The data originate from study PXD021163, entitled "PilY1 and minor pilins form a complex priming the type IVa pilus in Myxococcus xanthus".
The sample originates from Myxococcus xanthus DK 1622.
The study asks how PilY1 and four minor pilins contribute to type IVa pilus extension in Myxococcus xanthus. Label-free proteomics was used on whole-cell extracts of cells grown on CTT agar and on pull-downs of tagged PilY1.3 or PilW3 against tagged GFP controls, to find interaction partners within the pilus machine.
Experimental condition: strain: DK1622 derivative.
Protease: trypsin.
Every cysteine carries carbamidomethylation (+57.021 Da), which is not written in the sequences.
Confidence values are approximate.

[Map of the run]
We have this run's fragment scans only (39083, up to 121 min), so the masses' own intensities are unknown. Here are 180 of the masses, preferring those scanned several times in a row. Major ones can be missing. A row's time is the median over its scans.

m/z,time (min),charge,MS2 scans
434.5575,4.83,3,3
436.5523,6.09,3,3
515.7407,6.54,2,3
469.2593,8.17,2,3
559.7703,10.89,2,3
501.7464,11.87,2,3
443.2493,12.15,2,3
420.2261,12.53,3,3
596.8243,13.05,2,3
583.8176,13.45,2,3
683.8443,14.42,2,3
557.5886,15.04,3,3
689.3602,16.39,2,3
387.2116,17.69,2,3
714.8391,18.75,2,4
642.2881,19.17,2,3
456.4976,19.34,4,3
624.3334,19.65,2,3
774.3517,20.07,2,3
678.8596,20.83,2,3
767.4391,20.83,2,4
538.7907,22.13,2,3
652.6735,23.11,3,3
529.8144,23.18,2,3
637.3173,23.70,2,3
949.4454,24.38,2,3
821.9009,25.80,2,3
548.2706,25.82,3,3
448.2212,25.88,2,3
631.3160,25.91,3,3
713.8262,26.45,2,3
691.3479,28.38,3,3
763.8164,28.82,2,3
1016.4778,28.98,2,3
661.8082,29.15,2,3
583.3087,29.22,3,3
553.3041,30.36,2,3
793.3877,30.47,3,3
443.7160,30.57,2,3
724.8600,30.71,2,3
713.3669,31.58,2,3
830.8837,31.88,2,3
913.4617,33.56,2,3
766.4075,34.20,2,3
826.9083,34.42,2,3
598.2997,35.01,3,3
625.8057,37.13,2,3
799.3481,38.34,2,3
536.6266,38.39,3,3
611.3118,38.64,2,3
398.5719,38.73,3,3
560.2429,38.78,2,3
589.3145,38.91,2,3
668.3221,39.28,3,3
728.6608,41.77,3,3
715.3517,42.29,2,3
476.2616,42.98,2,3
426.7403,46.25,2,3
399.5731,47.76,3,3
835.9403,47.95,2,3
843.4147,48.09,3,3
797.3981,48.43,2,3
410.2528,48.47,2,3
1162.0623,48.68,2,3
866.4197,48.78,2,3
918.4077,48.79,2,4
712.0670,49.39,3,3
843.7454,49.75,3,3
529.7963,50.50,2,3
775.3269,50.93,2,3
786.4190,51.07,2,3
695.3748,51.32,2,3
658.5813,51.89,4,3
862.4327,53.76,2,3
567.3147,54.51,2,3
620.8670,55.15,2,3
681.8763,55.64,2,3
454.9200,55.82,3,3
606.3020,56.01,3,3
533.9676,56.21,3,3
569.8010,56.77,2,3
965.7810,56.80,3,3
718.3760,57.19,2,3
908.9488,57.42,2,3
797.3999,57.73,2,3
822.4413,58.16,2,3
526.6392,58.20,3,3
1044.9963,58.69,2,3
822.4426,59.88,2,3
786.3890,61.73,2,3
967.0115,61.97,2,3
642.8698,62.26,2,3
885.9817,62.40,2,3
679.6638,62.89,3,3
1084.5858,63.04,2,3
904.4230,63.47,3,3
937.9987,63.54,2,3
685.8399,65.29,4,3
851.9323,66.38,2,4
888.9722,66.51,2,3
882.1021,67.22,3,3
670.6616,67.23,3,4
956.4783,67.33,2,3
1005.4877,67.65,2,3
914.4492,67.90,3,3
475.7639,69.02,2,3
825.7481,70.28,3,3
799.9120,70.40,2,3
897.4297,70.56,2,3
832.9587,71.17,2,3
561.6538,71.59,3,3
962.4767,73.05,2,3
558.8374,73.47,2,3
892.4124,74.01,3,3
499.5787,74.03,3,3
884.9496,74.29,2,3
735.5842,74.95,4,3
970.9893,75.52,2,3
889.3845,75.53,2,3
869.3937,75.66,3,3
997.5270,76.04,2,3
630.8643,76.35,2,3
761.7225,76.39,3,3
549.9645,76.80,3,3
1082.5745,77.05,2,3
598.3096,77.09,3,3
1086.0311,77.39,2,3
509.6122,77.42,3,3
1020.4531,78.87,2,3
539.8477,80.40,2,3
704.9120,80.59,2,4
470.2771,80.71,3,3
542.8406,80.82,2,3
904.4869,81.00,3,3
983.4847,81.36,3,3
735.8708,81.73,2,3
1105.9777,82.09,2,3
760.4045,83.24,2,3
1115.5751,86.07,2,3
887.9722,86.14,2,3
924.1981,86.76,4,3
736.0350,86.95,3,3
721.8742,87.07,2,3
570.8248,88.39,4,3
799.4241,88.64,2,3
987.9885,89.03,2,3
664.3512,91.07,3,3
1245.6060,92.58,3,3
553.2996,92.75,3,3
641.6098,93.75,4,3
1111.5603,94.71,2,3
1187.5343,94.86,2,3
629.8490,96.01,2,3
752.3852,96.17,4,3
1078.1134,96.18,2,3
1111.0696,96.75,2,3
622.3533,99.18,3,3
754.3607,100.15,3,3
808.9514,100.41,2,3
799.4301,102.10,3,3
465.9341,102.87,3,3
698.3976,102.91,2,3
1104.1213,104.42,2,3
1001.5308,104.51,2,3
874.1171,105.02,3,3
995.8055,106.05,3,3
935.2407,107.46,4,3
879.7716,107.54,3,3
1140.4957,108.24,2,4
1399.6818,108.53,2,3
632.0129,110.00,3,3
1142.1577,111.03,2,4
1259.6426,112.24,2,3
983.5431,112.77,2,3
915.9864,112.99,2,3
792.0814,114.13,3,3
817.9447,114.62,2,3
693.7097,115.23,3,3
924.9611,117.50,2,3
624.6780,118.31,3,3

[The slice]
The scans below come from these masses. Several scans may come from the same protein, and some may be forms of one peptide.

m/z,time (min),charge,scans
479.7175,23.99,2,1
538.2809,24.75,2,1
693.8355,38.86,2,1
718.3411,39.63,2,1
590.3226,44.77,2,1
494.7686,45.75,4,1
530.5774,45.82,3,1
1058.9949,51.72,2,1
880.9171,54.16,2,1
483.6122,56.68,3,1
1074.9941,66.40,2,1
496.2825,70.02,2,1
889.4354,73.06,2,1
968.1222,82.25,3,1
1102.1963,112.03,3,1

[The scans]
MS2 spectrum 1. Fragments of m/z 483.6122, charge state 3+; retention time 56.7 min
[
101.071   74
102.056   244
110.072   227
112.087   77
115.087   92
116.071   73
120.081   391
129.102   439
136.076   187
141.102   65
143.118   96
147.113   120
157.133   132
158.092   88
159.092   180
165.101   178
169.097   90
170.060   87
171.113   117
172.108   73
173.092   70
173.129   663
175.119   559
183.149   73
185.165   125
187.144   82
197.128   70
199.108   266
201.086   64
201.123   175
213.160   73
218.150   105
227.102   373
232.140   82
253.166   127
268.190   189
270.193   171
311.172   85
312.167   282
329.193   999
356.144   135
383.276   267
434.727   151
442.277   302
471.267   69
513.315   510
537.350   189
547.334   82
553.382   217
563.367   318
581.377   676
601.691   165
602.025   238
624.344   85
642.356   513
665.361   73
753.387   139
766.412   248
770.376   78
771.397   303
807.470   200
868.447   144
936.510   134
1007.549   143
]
Matched peaks: 175.12 y1 +R; 232.14 y2 +G; 329.19 y3 +P; 165.10 y3^2; 442.28 y4 +L; 513.32 y5 +A; 642.36 y6 +E; 771.40 y7 +E; 868.45 y8 +P; 434.73 y8^2; 270.19 b2 +LR; 383.28 b3 +I; 581.38 b5 +PT; 807.47 b7 +PE; 936.51 b8 +E; 1007.55 b9 +A; 158.09 y1-NH3; 312.17 y3-NH3; 624.34 y6-H2O; 753.39 y7-H2O; 253.17 b2-NH3; 563.37 b5-H2O; 553.38 a5; 171.11 internal PT-CO; 173.09 internal EA-CO; 199.11 internal PT; 201.09 internal EA; 227.10 internal PE; 356.14 internal PEE; 102.06 E immonium; 112.09 R-NH3 immonium
Proposed sequence: LRIPTPEEALPGR 99%
From: Peptide methionine sulfoxide reductase MsrA (msrA, Q1CWQ0)

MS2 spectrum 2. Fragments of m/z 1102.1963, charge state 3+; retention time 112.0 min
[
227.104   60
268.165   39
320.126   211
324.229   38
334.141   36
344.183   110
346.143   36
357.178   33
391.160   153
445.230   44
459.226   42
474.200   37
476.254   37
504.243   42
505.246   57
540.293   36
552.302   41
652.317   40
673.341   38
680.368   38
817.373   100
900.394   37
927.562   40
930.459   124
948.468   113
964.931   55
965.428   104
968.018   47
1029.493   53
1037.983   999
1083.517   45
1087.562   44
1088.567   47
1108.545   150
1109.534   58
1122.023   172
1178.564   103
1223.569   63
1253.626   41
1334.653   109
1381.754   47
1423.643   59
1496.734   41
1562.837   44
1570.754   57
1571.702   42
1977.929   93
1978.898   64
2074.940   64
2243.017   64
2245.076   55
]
Matched peaks: 552.30 y4; 680.37 y5 +Q; 1108.55 y8 +YHQ; 1223.57 y9 +D; 1423.64 y11 +AE; 1977.93 y15; 2074.94 y16 +P; 1037.98 y16^2; 2243.02 y18 +PA; 1122.02 y18^2; 1178.56 y19^2 +L; 320.13 b3 +GFD; 391.16 b4 +A; 504.24 b5 +I; 948.47 b9; 817.37 b8-H2O; 930.46 b9-H2O; 1570.75 b27-NH3^2; 324.23 internal LLP; 334.14 internal FDA; 344.18 internal TEL; 445.23 internal ITTE; 505.25 internal PPFY; 652.32 internal PPFYF
Proposed sequence: GFDAITTELLPAPPFYFAEDYHQQYLEK isolated at M+1 90%
From: Peptide methionine sulfoxide reductase MsrA (msrA, Q1CWQ0)

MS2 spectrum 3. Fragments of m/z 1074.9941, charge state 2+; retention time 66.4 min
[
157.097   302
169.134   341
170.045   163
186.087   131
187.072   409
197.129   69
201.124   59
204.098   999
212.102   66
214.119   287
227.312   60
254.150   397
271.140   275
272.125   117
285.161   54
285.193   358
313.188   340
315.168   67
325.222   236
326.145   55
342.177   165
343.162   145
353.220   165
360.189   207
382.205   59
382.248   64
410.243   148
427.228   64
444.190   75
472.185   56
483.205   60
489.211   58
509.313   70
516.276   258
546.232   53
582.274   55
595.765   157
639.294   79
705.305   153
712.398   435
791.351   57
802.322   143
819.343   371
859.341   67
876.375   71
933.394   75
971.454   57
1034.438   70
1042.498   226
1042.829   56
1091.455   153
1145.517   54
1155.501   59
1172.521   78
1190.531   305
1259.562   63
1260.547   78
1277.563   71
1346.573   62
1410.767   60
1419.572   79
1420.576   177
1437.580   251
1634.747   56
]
Matched peaks: 204.10 y2 +NA; 360.19 y4 +GV; 516.28 y6 +GV; 712.40 y8 +PV; 212.10 b2 +NP; 326.15 b4 +GG; 489.21 b5 +Y; 819.34 b8 +CGL; 876.38 b9 +G; 933.39 b10 +G; 1034.44 b11 +T; 1091.46 b12 +G; 1190.53 b13 +V; 1277.56 b14 +S; 1437.58 b15 +C; 186.09 y2-H2O; 187.07 y2-NH3; 342.18 y4-H2O; 343.16 y4-NH3; 472.19 b5-NH3; 802.32 b8-NH3; 859.34 b9-NH3; 1172.52 b13-H2O; 1259.56 b14-H2O; 1260.55 b14-NH3; 1419.57 b15-H2O; 1420.58 b15-NH3; 791.35 a8; 157.10 internal GV; 169.13 internal PV-CO; 197.13 internal PV; 214.12 internal VN; 254.15 internal PVG; 271.14 internal GVN; 313.19 internal VGVG; 315.17 internal GTGV; 353.22 internal PVGV; 410.24 internal PVGVG; 444.19 internal VSCP
Proposed sequence: NPGGYCGLGGTGVSCPVGVGVNA 99%
From: Peptide methionine sulfoxide reductase MsrA (msrA, Q1CWQ0)

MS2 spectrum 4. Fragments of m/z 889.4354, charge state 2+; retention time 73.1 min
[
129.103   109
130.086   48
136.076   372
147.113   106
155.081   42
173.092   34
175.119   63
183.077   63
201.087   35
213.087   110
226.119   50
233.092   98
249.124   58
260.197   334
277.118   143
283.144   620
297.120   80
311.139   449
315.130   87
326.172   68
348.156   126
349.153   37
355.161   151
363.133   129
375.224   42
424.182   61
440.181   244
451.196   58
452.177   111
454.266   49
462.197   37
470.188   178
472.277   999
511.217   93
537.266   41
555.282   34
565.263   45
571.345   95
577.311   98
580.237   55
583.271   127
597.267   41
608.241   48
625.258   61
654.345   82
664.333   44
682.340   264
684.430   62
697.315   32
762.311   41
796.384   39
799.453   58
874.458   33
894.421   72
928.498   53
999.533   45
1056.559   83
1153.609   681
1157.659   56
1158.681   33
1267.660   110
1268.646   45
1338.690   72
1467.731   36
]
Matched peaks: 147.11 y1 +K; 260.20 y2 +L; 375.22 y3 +D; 472.28 y4 +P; 571.35 y5 +V; 684.43 y6 +L; 799.45 y7 +D; 928.50 y8 +E; 999.53 y9 +A; 1056.56 y10 +G; 1153.61 y11 +P; 577.31 y11^2; 1267.66 y12 +N; 1338.69 y13 +A; 1467.73 y14 +E; 311.14 b2 +YF; 440.18 b3 +E; 511.22 b4 +A; 625.26 b5 +N; 129.10 y1-H2O; 130.09 y1-NH3; 454.27 y4-H2O; 608.24 b5-NH3; 762.31 b7-NH3; 283.14 a2; 597.27 a5; 155.08 internal PG; 173.09 internal EA-CO; 183.08 internal EA-H2O; 201.09 internal EA; 213.09 internal PD; 226.12 internal PGA; 249.12 internal FE-CO; 277.12 internal FE; 297.12 internal EAN-H2O; 315.13 internal EAN; 326.17 internal PDL; 348.16 internal FEA; 355.16 internal PGAE; 462.20 internal FEAN; 470.19 internal PGAED; 583.27 internal PGAEDL; 136.08 Y immonium
Proposed sequence: YFEANPGAEDLVPDLK 99%
From: Alginate export domain-containing protein (MXAN_5375, Q1D1E8)

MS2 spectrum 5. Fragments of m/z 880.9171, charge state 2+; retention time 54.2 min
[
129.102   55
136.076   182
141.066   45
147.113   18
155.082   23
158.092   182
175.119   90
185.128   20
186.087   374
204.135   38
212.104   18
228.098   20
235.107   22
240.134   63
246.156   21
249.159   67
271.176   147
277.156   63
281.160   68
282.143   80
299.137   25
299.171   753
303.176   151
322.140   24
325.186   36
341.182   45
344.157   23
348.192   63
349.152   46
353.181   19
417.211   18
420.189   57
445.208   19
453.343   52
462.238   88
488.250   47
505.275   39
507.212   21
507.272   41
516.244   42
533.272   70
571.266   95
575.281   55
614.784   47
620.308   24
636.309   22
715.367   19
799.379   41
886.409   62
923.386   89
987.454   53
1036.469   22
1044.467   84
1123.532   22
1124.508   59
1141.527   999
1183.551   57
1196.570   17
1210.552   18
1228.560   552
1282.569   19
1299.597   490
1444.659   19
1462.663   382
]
Matched peaks: 175.12 y1 +R; 246.16 y2 +A; 507.27 y4 +NF; 636.31 y5 +E; 799.38 y6 +Y; 886.41 y7 +S; 987.45 y8 +T; 1044.47 y9 +G; 1141.53 y10 +P; 571.27 y10^2; 1228.56 y11 +S; 614.78 y11^2; 1299.60 y12 +A; 1462.66 y13 +Y; 186.09 b2 +NA; 299.17 b3 +L; 462.24 b4 +Y; 533.27 b5 +A; 620.31 b6 +S; 1124.51 y10-NH3; 1210.55 y11-H2O; 1282.57 y12-NH3; 1444.66 y13-H2O; 281.16 b3-H2O; 282.14 b3-NH3; 445.21 b4-NH3; 516.24 b5-NH3; 158.09 a2; 271.18 a3; 505.28 a5; 155.08 internal PG; 185.13 internal AL; 235.11 internal YA; 249.16 internal LY-CO; 277.16 internal LY; 322.14 internal YAS; 348.19 internal ALY; 136.08 Y immonium
Proposed sequence: NALYASPGTSYENFAR 99%
From: Alginate export domain-containing protein (MXAN_5375, Q1D1E8)

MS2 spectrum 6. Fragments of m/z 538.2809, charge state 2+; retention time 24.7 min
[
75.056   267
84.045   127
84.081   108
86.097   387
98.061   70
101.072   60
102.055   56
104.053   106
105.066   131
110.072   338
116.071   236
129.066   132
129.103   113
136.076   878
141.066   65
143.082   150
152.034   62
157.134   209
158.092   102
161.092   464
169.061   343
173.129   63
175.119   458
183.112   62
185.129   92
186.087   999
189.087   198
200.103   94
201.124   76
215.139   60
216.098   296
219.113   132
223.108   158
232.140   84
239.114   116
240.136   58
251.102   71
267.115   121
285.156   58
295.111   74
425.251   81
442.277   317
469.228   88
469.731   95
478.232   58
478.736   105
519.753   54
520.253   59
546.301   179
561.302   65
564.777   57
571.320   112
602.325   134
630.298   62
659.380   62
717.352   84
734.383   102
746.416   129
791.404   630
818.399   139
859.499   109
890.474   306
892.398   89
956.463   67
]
Matched peaks: 175.12 y1 +R; 442.28 y4 +PAV; 571.32 y5 +E; 734.38 y6 +Y; 791.40 y7 +G; 890.47 y8 +V; 186.09 b2 +GQ; 285.16 b3 +V; 425.25 y4-NH3; 717.35 y6-NH3; 169.06 b2-NH3; 158.09 a2; 84.05 E-H2O immonium; 101.07 Q immonium; 102.06 E immonium; 136.08 Y immonium
Proposed sequence: GQVGYEPAVR 99%
From: Alginate export domain-containing protein (MXAN_5375, Q1D1E8)

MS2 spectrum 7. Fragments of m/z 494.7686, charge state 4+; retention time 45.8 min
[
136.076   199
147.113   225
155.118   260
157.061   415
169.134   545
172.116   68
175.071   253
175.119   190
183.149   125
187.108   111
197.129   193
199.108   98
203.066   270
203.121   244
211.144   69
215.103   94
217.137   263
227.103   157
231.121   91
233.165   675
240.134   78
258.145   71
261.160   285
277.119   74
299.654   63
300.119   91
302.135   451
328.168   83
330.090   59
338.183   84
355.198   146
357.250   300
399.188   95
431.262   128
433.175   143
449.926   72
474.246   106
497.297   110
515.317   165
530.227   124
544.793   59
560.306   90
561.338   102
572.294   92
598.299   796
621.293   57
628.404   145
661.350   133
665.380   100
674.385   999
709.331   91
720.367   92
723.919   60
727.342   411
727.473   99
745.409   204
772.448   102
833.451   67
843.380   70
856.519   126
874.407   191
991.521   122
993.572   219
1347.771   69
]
Matched peaks: 147.11 y1 +K; 357.25 y3 +PI; 515.32 y5 +GT; 628.40 y6 +L; 727.47 y7 +V; 856.52 y8 +E; 993.57 y9 +H; 561.34 y10^2 +K; 1347.77 y12 +PE; 674.39 y12^2; 449.93 y12^3; 723.92 y13^2 +V; 772.45 y14^2 +P; 203.07 b2 +SD; 302.14 b3 +V; 433.18 b4 +M; 530.23 b5 +P; 665.38 y12-H2O^2; 175.07 a2; 328.17 internal VMP; 355.20 internal PEK; 720.37 internal PEKHEV
Proposed sequence: SDVMPVPEKHEVLGTPIK 99%
From: Peptide methionine sulfoxide reductase MsrA (msrA, Q1CWQ0)

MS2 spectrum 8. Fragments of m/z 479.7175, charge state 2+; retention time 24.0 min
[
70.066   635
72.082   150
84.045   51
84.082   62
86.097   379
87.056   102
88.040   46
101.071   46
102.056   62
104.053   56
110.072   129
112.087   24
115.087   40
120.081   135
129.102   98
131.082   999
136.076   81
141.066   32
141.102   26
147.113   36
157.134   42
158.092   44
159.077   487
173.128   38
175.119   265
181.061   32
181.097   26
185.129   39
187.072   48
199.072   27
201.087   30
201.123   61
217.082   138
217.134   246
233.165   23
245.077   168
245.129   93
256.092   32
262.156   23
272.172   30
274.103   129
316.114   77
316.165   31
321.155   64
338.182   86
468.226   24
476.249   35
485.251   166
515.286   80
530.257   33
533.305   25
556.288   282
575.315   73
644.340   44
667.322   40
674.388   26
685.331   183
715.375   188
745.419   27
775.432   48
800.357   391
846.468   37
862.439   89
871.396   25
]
Matched peaks: 175.12 y1 +R; 338.18 y2 +Y; 485.25 y3 +F; 556.29 y4 +A; 685.33 y5 +E; 800.36 y6 +D; 871.40 y7 +A; 159.08 b2 +SA; 274.10 b3 +D; 158.09 y1-NH3; 321.16 y2-NH3; 468.23 y3-NH3; 667.32 y5-H2O; 141.07 b2-H2O; 256.09 b3-H2O; 131.08 a2; 187.07 internal AD; 201.09 internal EA; 217.08 internal DE-CO; 245.08 internal DE; 316.11 internal ADE; 84.05 E-H2O immonium; 88.04 D immonium; 102.06 E immonium; 112.09 R-NH3 immonium; 120.08 F immonium; 136.08 Y immonium
Proposed sequence: SADEAFYR 99%
From: Adventurous gliding motility protein AgmO (agmO, Q1D9B6)

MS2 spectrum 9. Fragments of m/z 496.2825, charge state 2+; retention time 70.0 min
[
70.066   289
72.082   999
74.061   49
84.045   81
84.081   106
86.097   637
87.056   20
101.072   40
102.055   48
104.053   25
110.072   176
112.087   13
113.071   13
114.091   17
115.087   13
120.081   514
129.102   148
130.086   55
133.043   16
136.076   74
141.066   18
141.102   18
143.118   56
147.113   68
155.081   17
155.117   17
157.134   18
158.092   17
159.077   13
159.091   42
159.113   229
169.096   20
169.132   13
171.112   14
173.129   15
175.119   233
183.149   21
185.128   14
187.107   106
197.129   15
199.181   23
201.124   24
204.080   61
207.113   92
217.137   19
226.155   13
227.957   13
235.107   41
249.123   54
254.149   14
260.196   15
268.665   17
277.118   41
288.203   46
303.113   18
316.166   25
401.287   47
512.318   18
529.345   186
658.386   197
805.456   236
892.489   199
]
Matched peaks: 175.12 y1 +R; 288.20 y2 +L; 401.29 y3 +L; 529.35 y4 +Q; 658.39 y5 +E; 805.46 y6 +F; 892.49 y7 +S; 187.11 b2 +VS; 158.09 y1-NH3; 512.32 y4-NH3; 169.10 b2-H2O; 316.17 b3-H2O; 159.11 a2; 207.11 internal SF-CO; 235.11 internal SF; 249.12 internal FE-CO; 277.12 internal FE; 72.08 V immonium; 84.05 E-H2O immonium; 86.10 L/I immonium; 101.07 Q immonium; 102.06 E immonium; 112.09 R-NH3 immonium; 120.08 F immonium
Proposed sequence: VSFEQLLR 99%
From: Peptide methionine sulfoxide reductase MsrA (msrA, Q1CWQ0)

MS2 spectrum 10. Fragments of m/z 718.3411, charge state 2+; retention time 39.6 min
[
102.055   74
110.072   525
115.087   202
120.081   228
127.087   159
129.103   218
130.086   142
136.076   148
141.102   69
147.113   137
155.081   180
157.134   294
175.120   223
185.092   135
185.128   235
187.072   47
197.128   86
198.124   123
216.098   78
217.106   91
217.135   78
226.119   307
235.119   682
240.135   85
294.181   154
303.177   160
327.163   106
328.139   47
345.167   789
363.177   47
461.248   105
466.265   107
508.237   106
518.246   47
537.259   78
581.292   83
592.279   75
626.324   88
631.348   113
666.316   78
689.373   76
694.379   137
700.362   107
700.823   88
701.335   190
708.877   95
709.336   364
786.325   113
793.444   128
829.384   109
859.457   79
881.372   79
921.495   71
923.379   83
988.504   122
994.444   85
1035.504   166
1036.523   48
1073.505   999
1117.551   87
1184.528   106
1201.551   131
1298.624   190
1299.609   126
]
Matched peaks: 175.12 y1 +R; 666.32 y5; 829.38 y6 +Y; 1073.51 y8 +PF; 537.26 y8^2; 1201.55 y9 +Q; 1298.62 y10 +P; 235.12 b2 +HP; 363.18 b3 +Q; 1184.53 y9-NH3; 592.28 y9-H2O^2; 217.11 b2-H2O; 345.17 b3-H2O; 709.34 parent-H2O^2; 198.12 internal PQ-CO; 226.12 internal PQ; 102.06 E immonium; 110.07 H immonium; 120.08 F immonium; 136.08 Y immonium
Proposed sequence: HPQPFYTENFR 99%
From: Alginate export domain-containing protein (MXAN_5375, Q1D1E8)

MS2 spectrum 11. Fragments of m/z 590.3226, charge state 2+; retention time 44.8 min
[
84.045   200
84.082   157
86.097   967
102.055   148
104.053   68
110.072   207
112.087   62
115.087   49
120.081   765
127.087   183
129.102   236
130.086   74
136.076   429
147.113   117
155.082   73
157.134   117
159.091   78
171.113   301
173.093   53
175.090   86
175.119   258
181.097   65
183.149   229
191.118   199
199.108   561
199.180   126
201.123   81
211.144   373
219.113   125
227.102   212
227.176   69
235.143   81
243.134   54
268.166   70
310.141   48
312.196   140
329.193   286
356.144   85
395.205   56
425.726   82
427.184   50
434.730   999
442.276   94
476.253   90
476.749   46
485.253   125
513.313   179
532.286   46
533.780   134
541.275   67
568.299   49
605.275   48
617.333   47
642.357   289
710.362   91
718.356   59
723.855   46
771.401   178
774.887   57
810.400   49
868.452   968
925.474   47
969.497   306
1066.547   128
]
Relative to scan 1, the neutral mass is about 269.18 Da lighter. Recurring here: scan 1's y1, y3, y4, y5, y6, y7, y8 and y8^2. Moved by the same mass: scan 1's b5 to 312.20 (b3 here).
Matched peaks: 175.12 y1 +R; 329.19 y3 +PG; 442.28 y4 +L; 513.31 y5 +A; 642.36 y6 +E; 771.40 y7 +E; 868.45 y8 +P; 434.73 y8^2; 969.50 y9 +T; 485.25 y9^2; 1066.55 y10 +P; 533.78 y10^2; 211.14 b2 +IP; 312.20 b3 +T; 425.73 y8-H2O^2; 476.25 y9-H2O^2; 183.15 a2; 127.09 internal PG-CO; 155.08 internal PG; 171.11 internal PT-CO; 181.10 internal PT-H2O; 199.11 internal PT; 227.10 internal PE; 268.17 internal LPG; 356.14 internal PEE; 427.18 internal PEEA; 84.05 E-H2O immonium; 86.10 L/I immonium; 102.06 E immonium; 112.09 R-NH3 immonium
Proposed sequence: IPTPEEALPGR 99%
From: Peptide methionine sulfoxide reductase MsrA (msrA, Q1CWQ0)

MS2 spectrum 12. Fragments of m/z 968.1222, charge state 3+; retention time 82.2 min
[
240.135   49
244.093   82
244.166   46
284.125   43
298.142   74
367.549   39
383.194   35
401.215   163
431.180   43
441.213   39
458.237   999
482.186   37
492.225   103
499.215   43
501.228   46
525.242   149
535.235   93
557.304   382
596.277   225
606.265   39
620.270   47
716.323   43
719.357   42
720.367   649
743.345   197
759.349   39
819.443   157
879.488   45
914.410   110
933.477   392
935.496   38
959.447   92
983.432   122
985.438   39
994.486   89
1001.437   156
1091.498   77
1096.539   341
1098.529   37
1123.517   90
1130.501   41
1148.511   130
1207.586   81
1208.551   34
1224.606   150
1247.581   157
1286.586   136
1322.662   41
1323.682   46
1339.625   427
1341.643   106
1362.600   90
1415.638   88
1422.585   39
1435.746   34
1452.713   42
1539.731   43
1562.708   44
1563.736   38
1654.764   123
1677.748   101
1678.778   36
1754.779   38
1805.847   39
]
Matched peaks: 401.22 y3 +PER; 458.24 y4 +G; 557.30 y5 +V; 720.37 y6 +Y; 819.44 y7 +V; 933.48 y8 +N; 1096.54 y9 +Y; 1224.61 y10 +Q; 1339.63 y11 +D; 1452.71 y12 +L; 1539.73 y13 +S; 1654.76 y14 +D; 525.24 b5; 596.28 b6 +A; 743.35 b7 +F; 914.41 b9 +GN; 1001.44 b10 +S; 501.23 b10^2; 1148.51 b11 +F; 1247.58 b12 +V; 1362.60 b13 +D; 1562.71 b15 +SL; 1677.75 b16 +D; 1091.50 b20^2; 441.21 y4-NH3; 1207.59 y10-NH3; 983.43 b10-H2O; 492.23 b10-H2O^2; 1130.50 b11-H2O; 716.32 b14-H2O^2; 244.09 internal DQ; 284.13 internal GPE; 383.19 internal VGPE; 431.18 internal DSLD
Proposed sequence: STQHAAFGNSFVDSLDQYNVYVGPER isolated at M+1 99%
From: Alginate export domain-containing protein (MXAN_5375, Q1D1E8)

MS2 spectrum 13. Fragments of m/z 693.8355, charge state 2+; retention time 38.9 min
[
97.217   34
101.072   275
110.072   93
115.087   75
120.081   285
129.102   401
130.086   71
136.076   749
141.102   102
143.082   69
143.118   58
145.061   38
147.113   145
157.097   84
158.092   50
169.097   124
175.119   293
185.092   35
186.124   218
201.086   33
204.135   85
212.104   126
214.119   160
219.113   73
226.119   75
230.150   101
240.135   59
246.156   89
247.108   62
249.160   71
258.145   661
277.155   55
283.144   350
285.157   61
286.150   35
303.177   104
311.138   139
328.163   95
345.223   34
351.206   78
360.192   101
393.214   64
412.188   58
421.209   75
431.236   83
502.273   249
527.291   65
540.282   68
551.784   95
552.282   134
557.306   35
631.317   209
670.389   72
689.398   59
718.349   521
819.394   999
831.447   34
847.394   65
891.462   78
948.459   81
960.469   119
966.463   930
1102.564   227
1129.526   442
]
Matched peaks: 175.12 y1 +R; 303.18 y2 +Q; 431.24 y3 +Q; 502.27 y4 +A; 631.32 y5 +E; 718.35 y6 +S; 819.39 y7 +T; 966.46 y8 +F; 1129.53 y9 +Y; 145.06 b2 +SG; 258.15 b3 +I; 421.21 b4 +Y; 158.09 y1-NH3; 286.15 y2-NH3; 948.46 y8-H2O; 240.14 b3-H2O; 230.15 a3; 393.21 a4; 201.09 internal EA; 249.16 internal IY-CO; 277.16 internal IY; 283.14 internal YF-CO; 311.14 internal YF; 328.16 internal AQQ; 412.19 internal YFT; 101.07 Q immonium; 120.08 F immonium; 136.08 Y immonium
Proposed sequence: SGIYFTSEAQQR 99%
From: Peptide methionine sulfoxide reductase MsrA (msrA, Q1CWQ0)

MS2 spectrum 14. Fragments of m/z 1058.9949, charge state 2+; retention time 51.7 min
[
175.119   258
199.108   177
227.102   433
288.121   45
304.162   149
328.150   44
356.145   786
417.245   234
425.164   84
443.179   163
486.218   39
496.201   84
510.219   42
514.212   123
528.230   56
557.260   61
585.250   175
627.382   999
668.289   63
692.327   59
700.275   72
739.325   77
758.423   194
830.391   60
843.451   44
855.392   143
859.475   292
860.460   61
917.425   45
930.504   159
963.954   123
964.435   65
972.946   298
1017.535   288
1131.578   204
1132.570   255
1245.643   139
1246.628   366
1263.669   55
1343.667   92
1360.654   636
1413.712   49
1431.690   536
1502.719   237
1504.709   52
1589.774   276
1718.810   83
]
Matched peaks: 175.12 y1 +R; 304.16 y2 +E; 417.25 y3 +L; 627.38 y5 +PI; 758.42 y6 +M; 859.48 y7 +T; 930.50 y8 +A; 1017.54 y9 +S; 1131.58 y10 +N; 1245.64 y11 +N; 1360.65 y12 +N(deam); 1431.69 y13 +A; 1502.72 y14 +A; 1589.77 y15 +S; 1718.81 y16 +E; 972.95 y18^2 +PE; 528.23 b5; 963.95 y18-H2O^2; 964.44 y18-NH3^2; 510.22 b5-H2O; 668.29 b7-H2O; 739.33 b8-H2O; 199.11 internal TP; 227.10 internal PE; 288.12 internal ESA; 328.15 internal TPE; 356.15 internal PEE; 443.18 internal PEES; 514.21 internal PEESA; 585.25 internal PEESAA
Proposed sequence: ATPEESAAN(deam)NNSATMPILER 35%; alternatively ATPEESAANNN(deam)SATMPILER 35%; alternatively ATPEESAANN(deam)NSATMPILER 30%
From: Adventurous gliding motility protein AgmO (agmO, Q1D9B6)

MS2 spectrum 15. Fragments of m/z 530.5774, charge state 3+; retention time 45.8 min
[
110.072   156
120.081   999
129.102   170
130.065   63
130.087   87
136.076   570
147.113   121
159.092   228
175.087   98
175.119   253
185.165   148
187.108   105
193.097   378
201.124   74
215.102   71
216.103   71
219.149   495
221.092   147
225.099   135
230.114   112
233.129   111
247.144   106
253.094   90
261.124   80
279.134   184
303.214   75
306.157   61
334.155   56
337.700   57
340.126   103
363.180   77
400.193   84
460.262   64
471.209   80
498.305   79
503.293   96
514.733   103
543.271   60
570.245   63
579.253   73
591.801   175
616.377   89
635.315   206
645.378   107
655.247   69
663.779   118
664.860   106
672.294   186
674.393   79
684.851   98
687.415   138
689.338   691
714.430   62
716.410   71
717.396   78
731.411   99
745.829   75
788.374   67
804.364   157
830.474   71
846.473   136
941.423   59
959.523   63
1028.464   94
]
Matched peaks: 175.12 y1 +R; 306.16 y2 +M; 363.18 y3 +G; 689.34 y6 +PTQ; 804.36 y7 +D; 941.42 y8 +H; 471.21 y8^2; 1028.46 y9 +S; 514.73 y9^2; 579.25 y10^2 +E; 672.29 y11^2 +W; 745.83 y12^2 +F; 247.14 b2 +VF; 570.25 y10-H2O^2; 663.78 y11-NH3^2; 219.15 a2; 225.10 internal SH; 230.11 internal TQ; 253.09 internal HD; 334.16 internal FW; 340.13 internal SHD; 110.07 H immonium; 120.08 F immonium; 159.09 W immonium
Proposed sequence: VFWESHDPTQGMR 99%
From: Peptide methionine sulfoxide reductase MsrA (msrA, Q1CWQ0)

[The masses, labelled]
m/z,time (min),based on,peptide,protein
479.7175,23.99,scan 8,SADEAFYR,agmO
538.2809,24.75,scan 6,GQVGYEPAVR,Alginate export domain-containing protein (Q1D1E8)
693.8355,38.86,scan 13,SGIYFTSEAQQR,msrA
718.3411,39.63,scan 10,HPQPFYTENFR,Alginate export domain-containing protein (Q1D1E8)
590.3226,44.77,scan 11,IPTPEEALPGR,msrA
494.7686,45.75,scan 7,SDVMPVPEKHEVLGTPIK,msrA
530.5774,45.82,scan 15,VFWESHDPTQGMR,msrA
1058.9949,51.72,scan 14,ATPEESAAN(deam)NNSATMPILER (site uncertain),agmO
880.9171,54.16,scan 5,NALYASPGTSYENFAR,Alginate export domain-containing protein (Q1D1E8)
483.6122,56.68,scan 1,LRIPTPEEALPGR,msrA
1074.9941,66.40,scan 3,NPGGYCGLGGTGVSCPVGVGVNA,msrA
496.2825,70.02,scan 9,VSFEQLLR,msrA
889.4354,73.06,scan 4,YFEANPGAEDLVPDLK,Alginate export domain-containing protein (Q1D1E8)
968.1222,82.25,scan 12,STQHAAFGNSFVDSLDQYNVYVGPER isolated at M+1,Alginate export domain-containing protein (Q1D1E8)
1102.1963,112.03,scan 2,GFDAITTELLPAPPFYFAEDYHQQYLEK isolated at M+1,msrA

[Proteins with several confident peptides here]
- Scans 1, 2, 3, 7, 9, 11, 13 and 15: 8 peptides of Peptide methionine sulfoxide reductase MsrA (msrA, Q1CWQ0). These scans cover residues 9-39, 109-129, 140-151 and 168-218 of its 218 residues.
- Scans 4, 5, 6, 10 and 12: 5 peptides of Alginate export domain-containing protein (MXAN_5375, Q1D1E8). These scans cover residues 226-235, 239-254, 261-276, 310-320 and 475-500 of its 514 residues.
- Scans 8 and 14: 2 peptides of Adventurous gliding motility protein AgmO (agmO, Q1D9B6). These scans cover residues 48-67 and 158-165 of its 184 residues.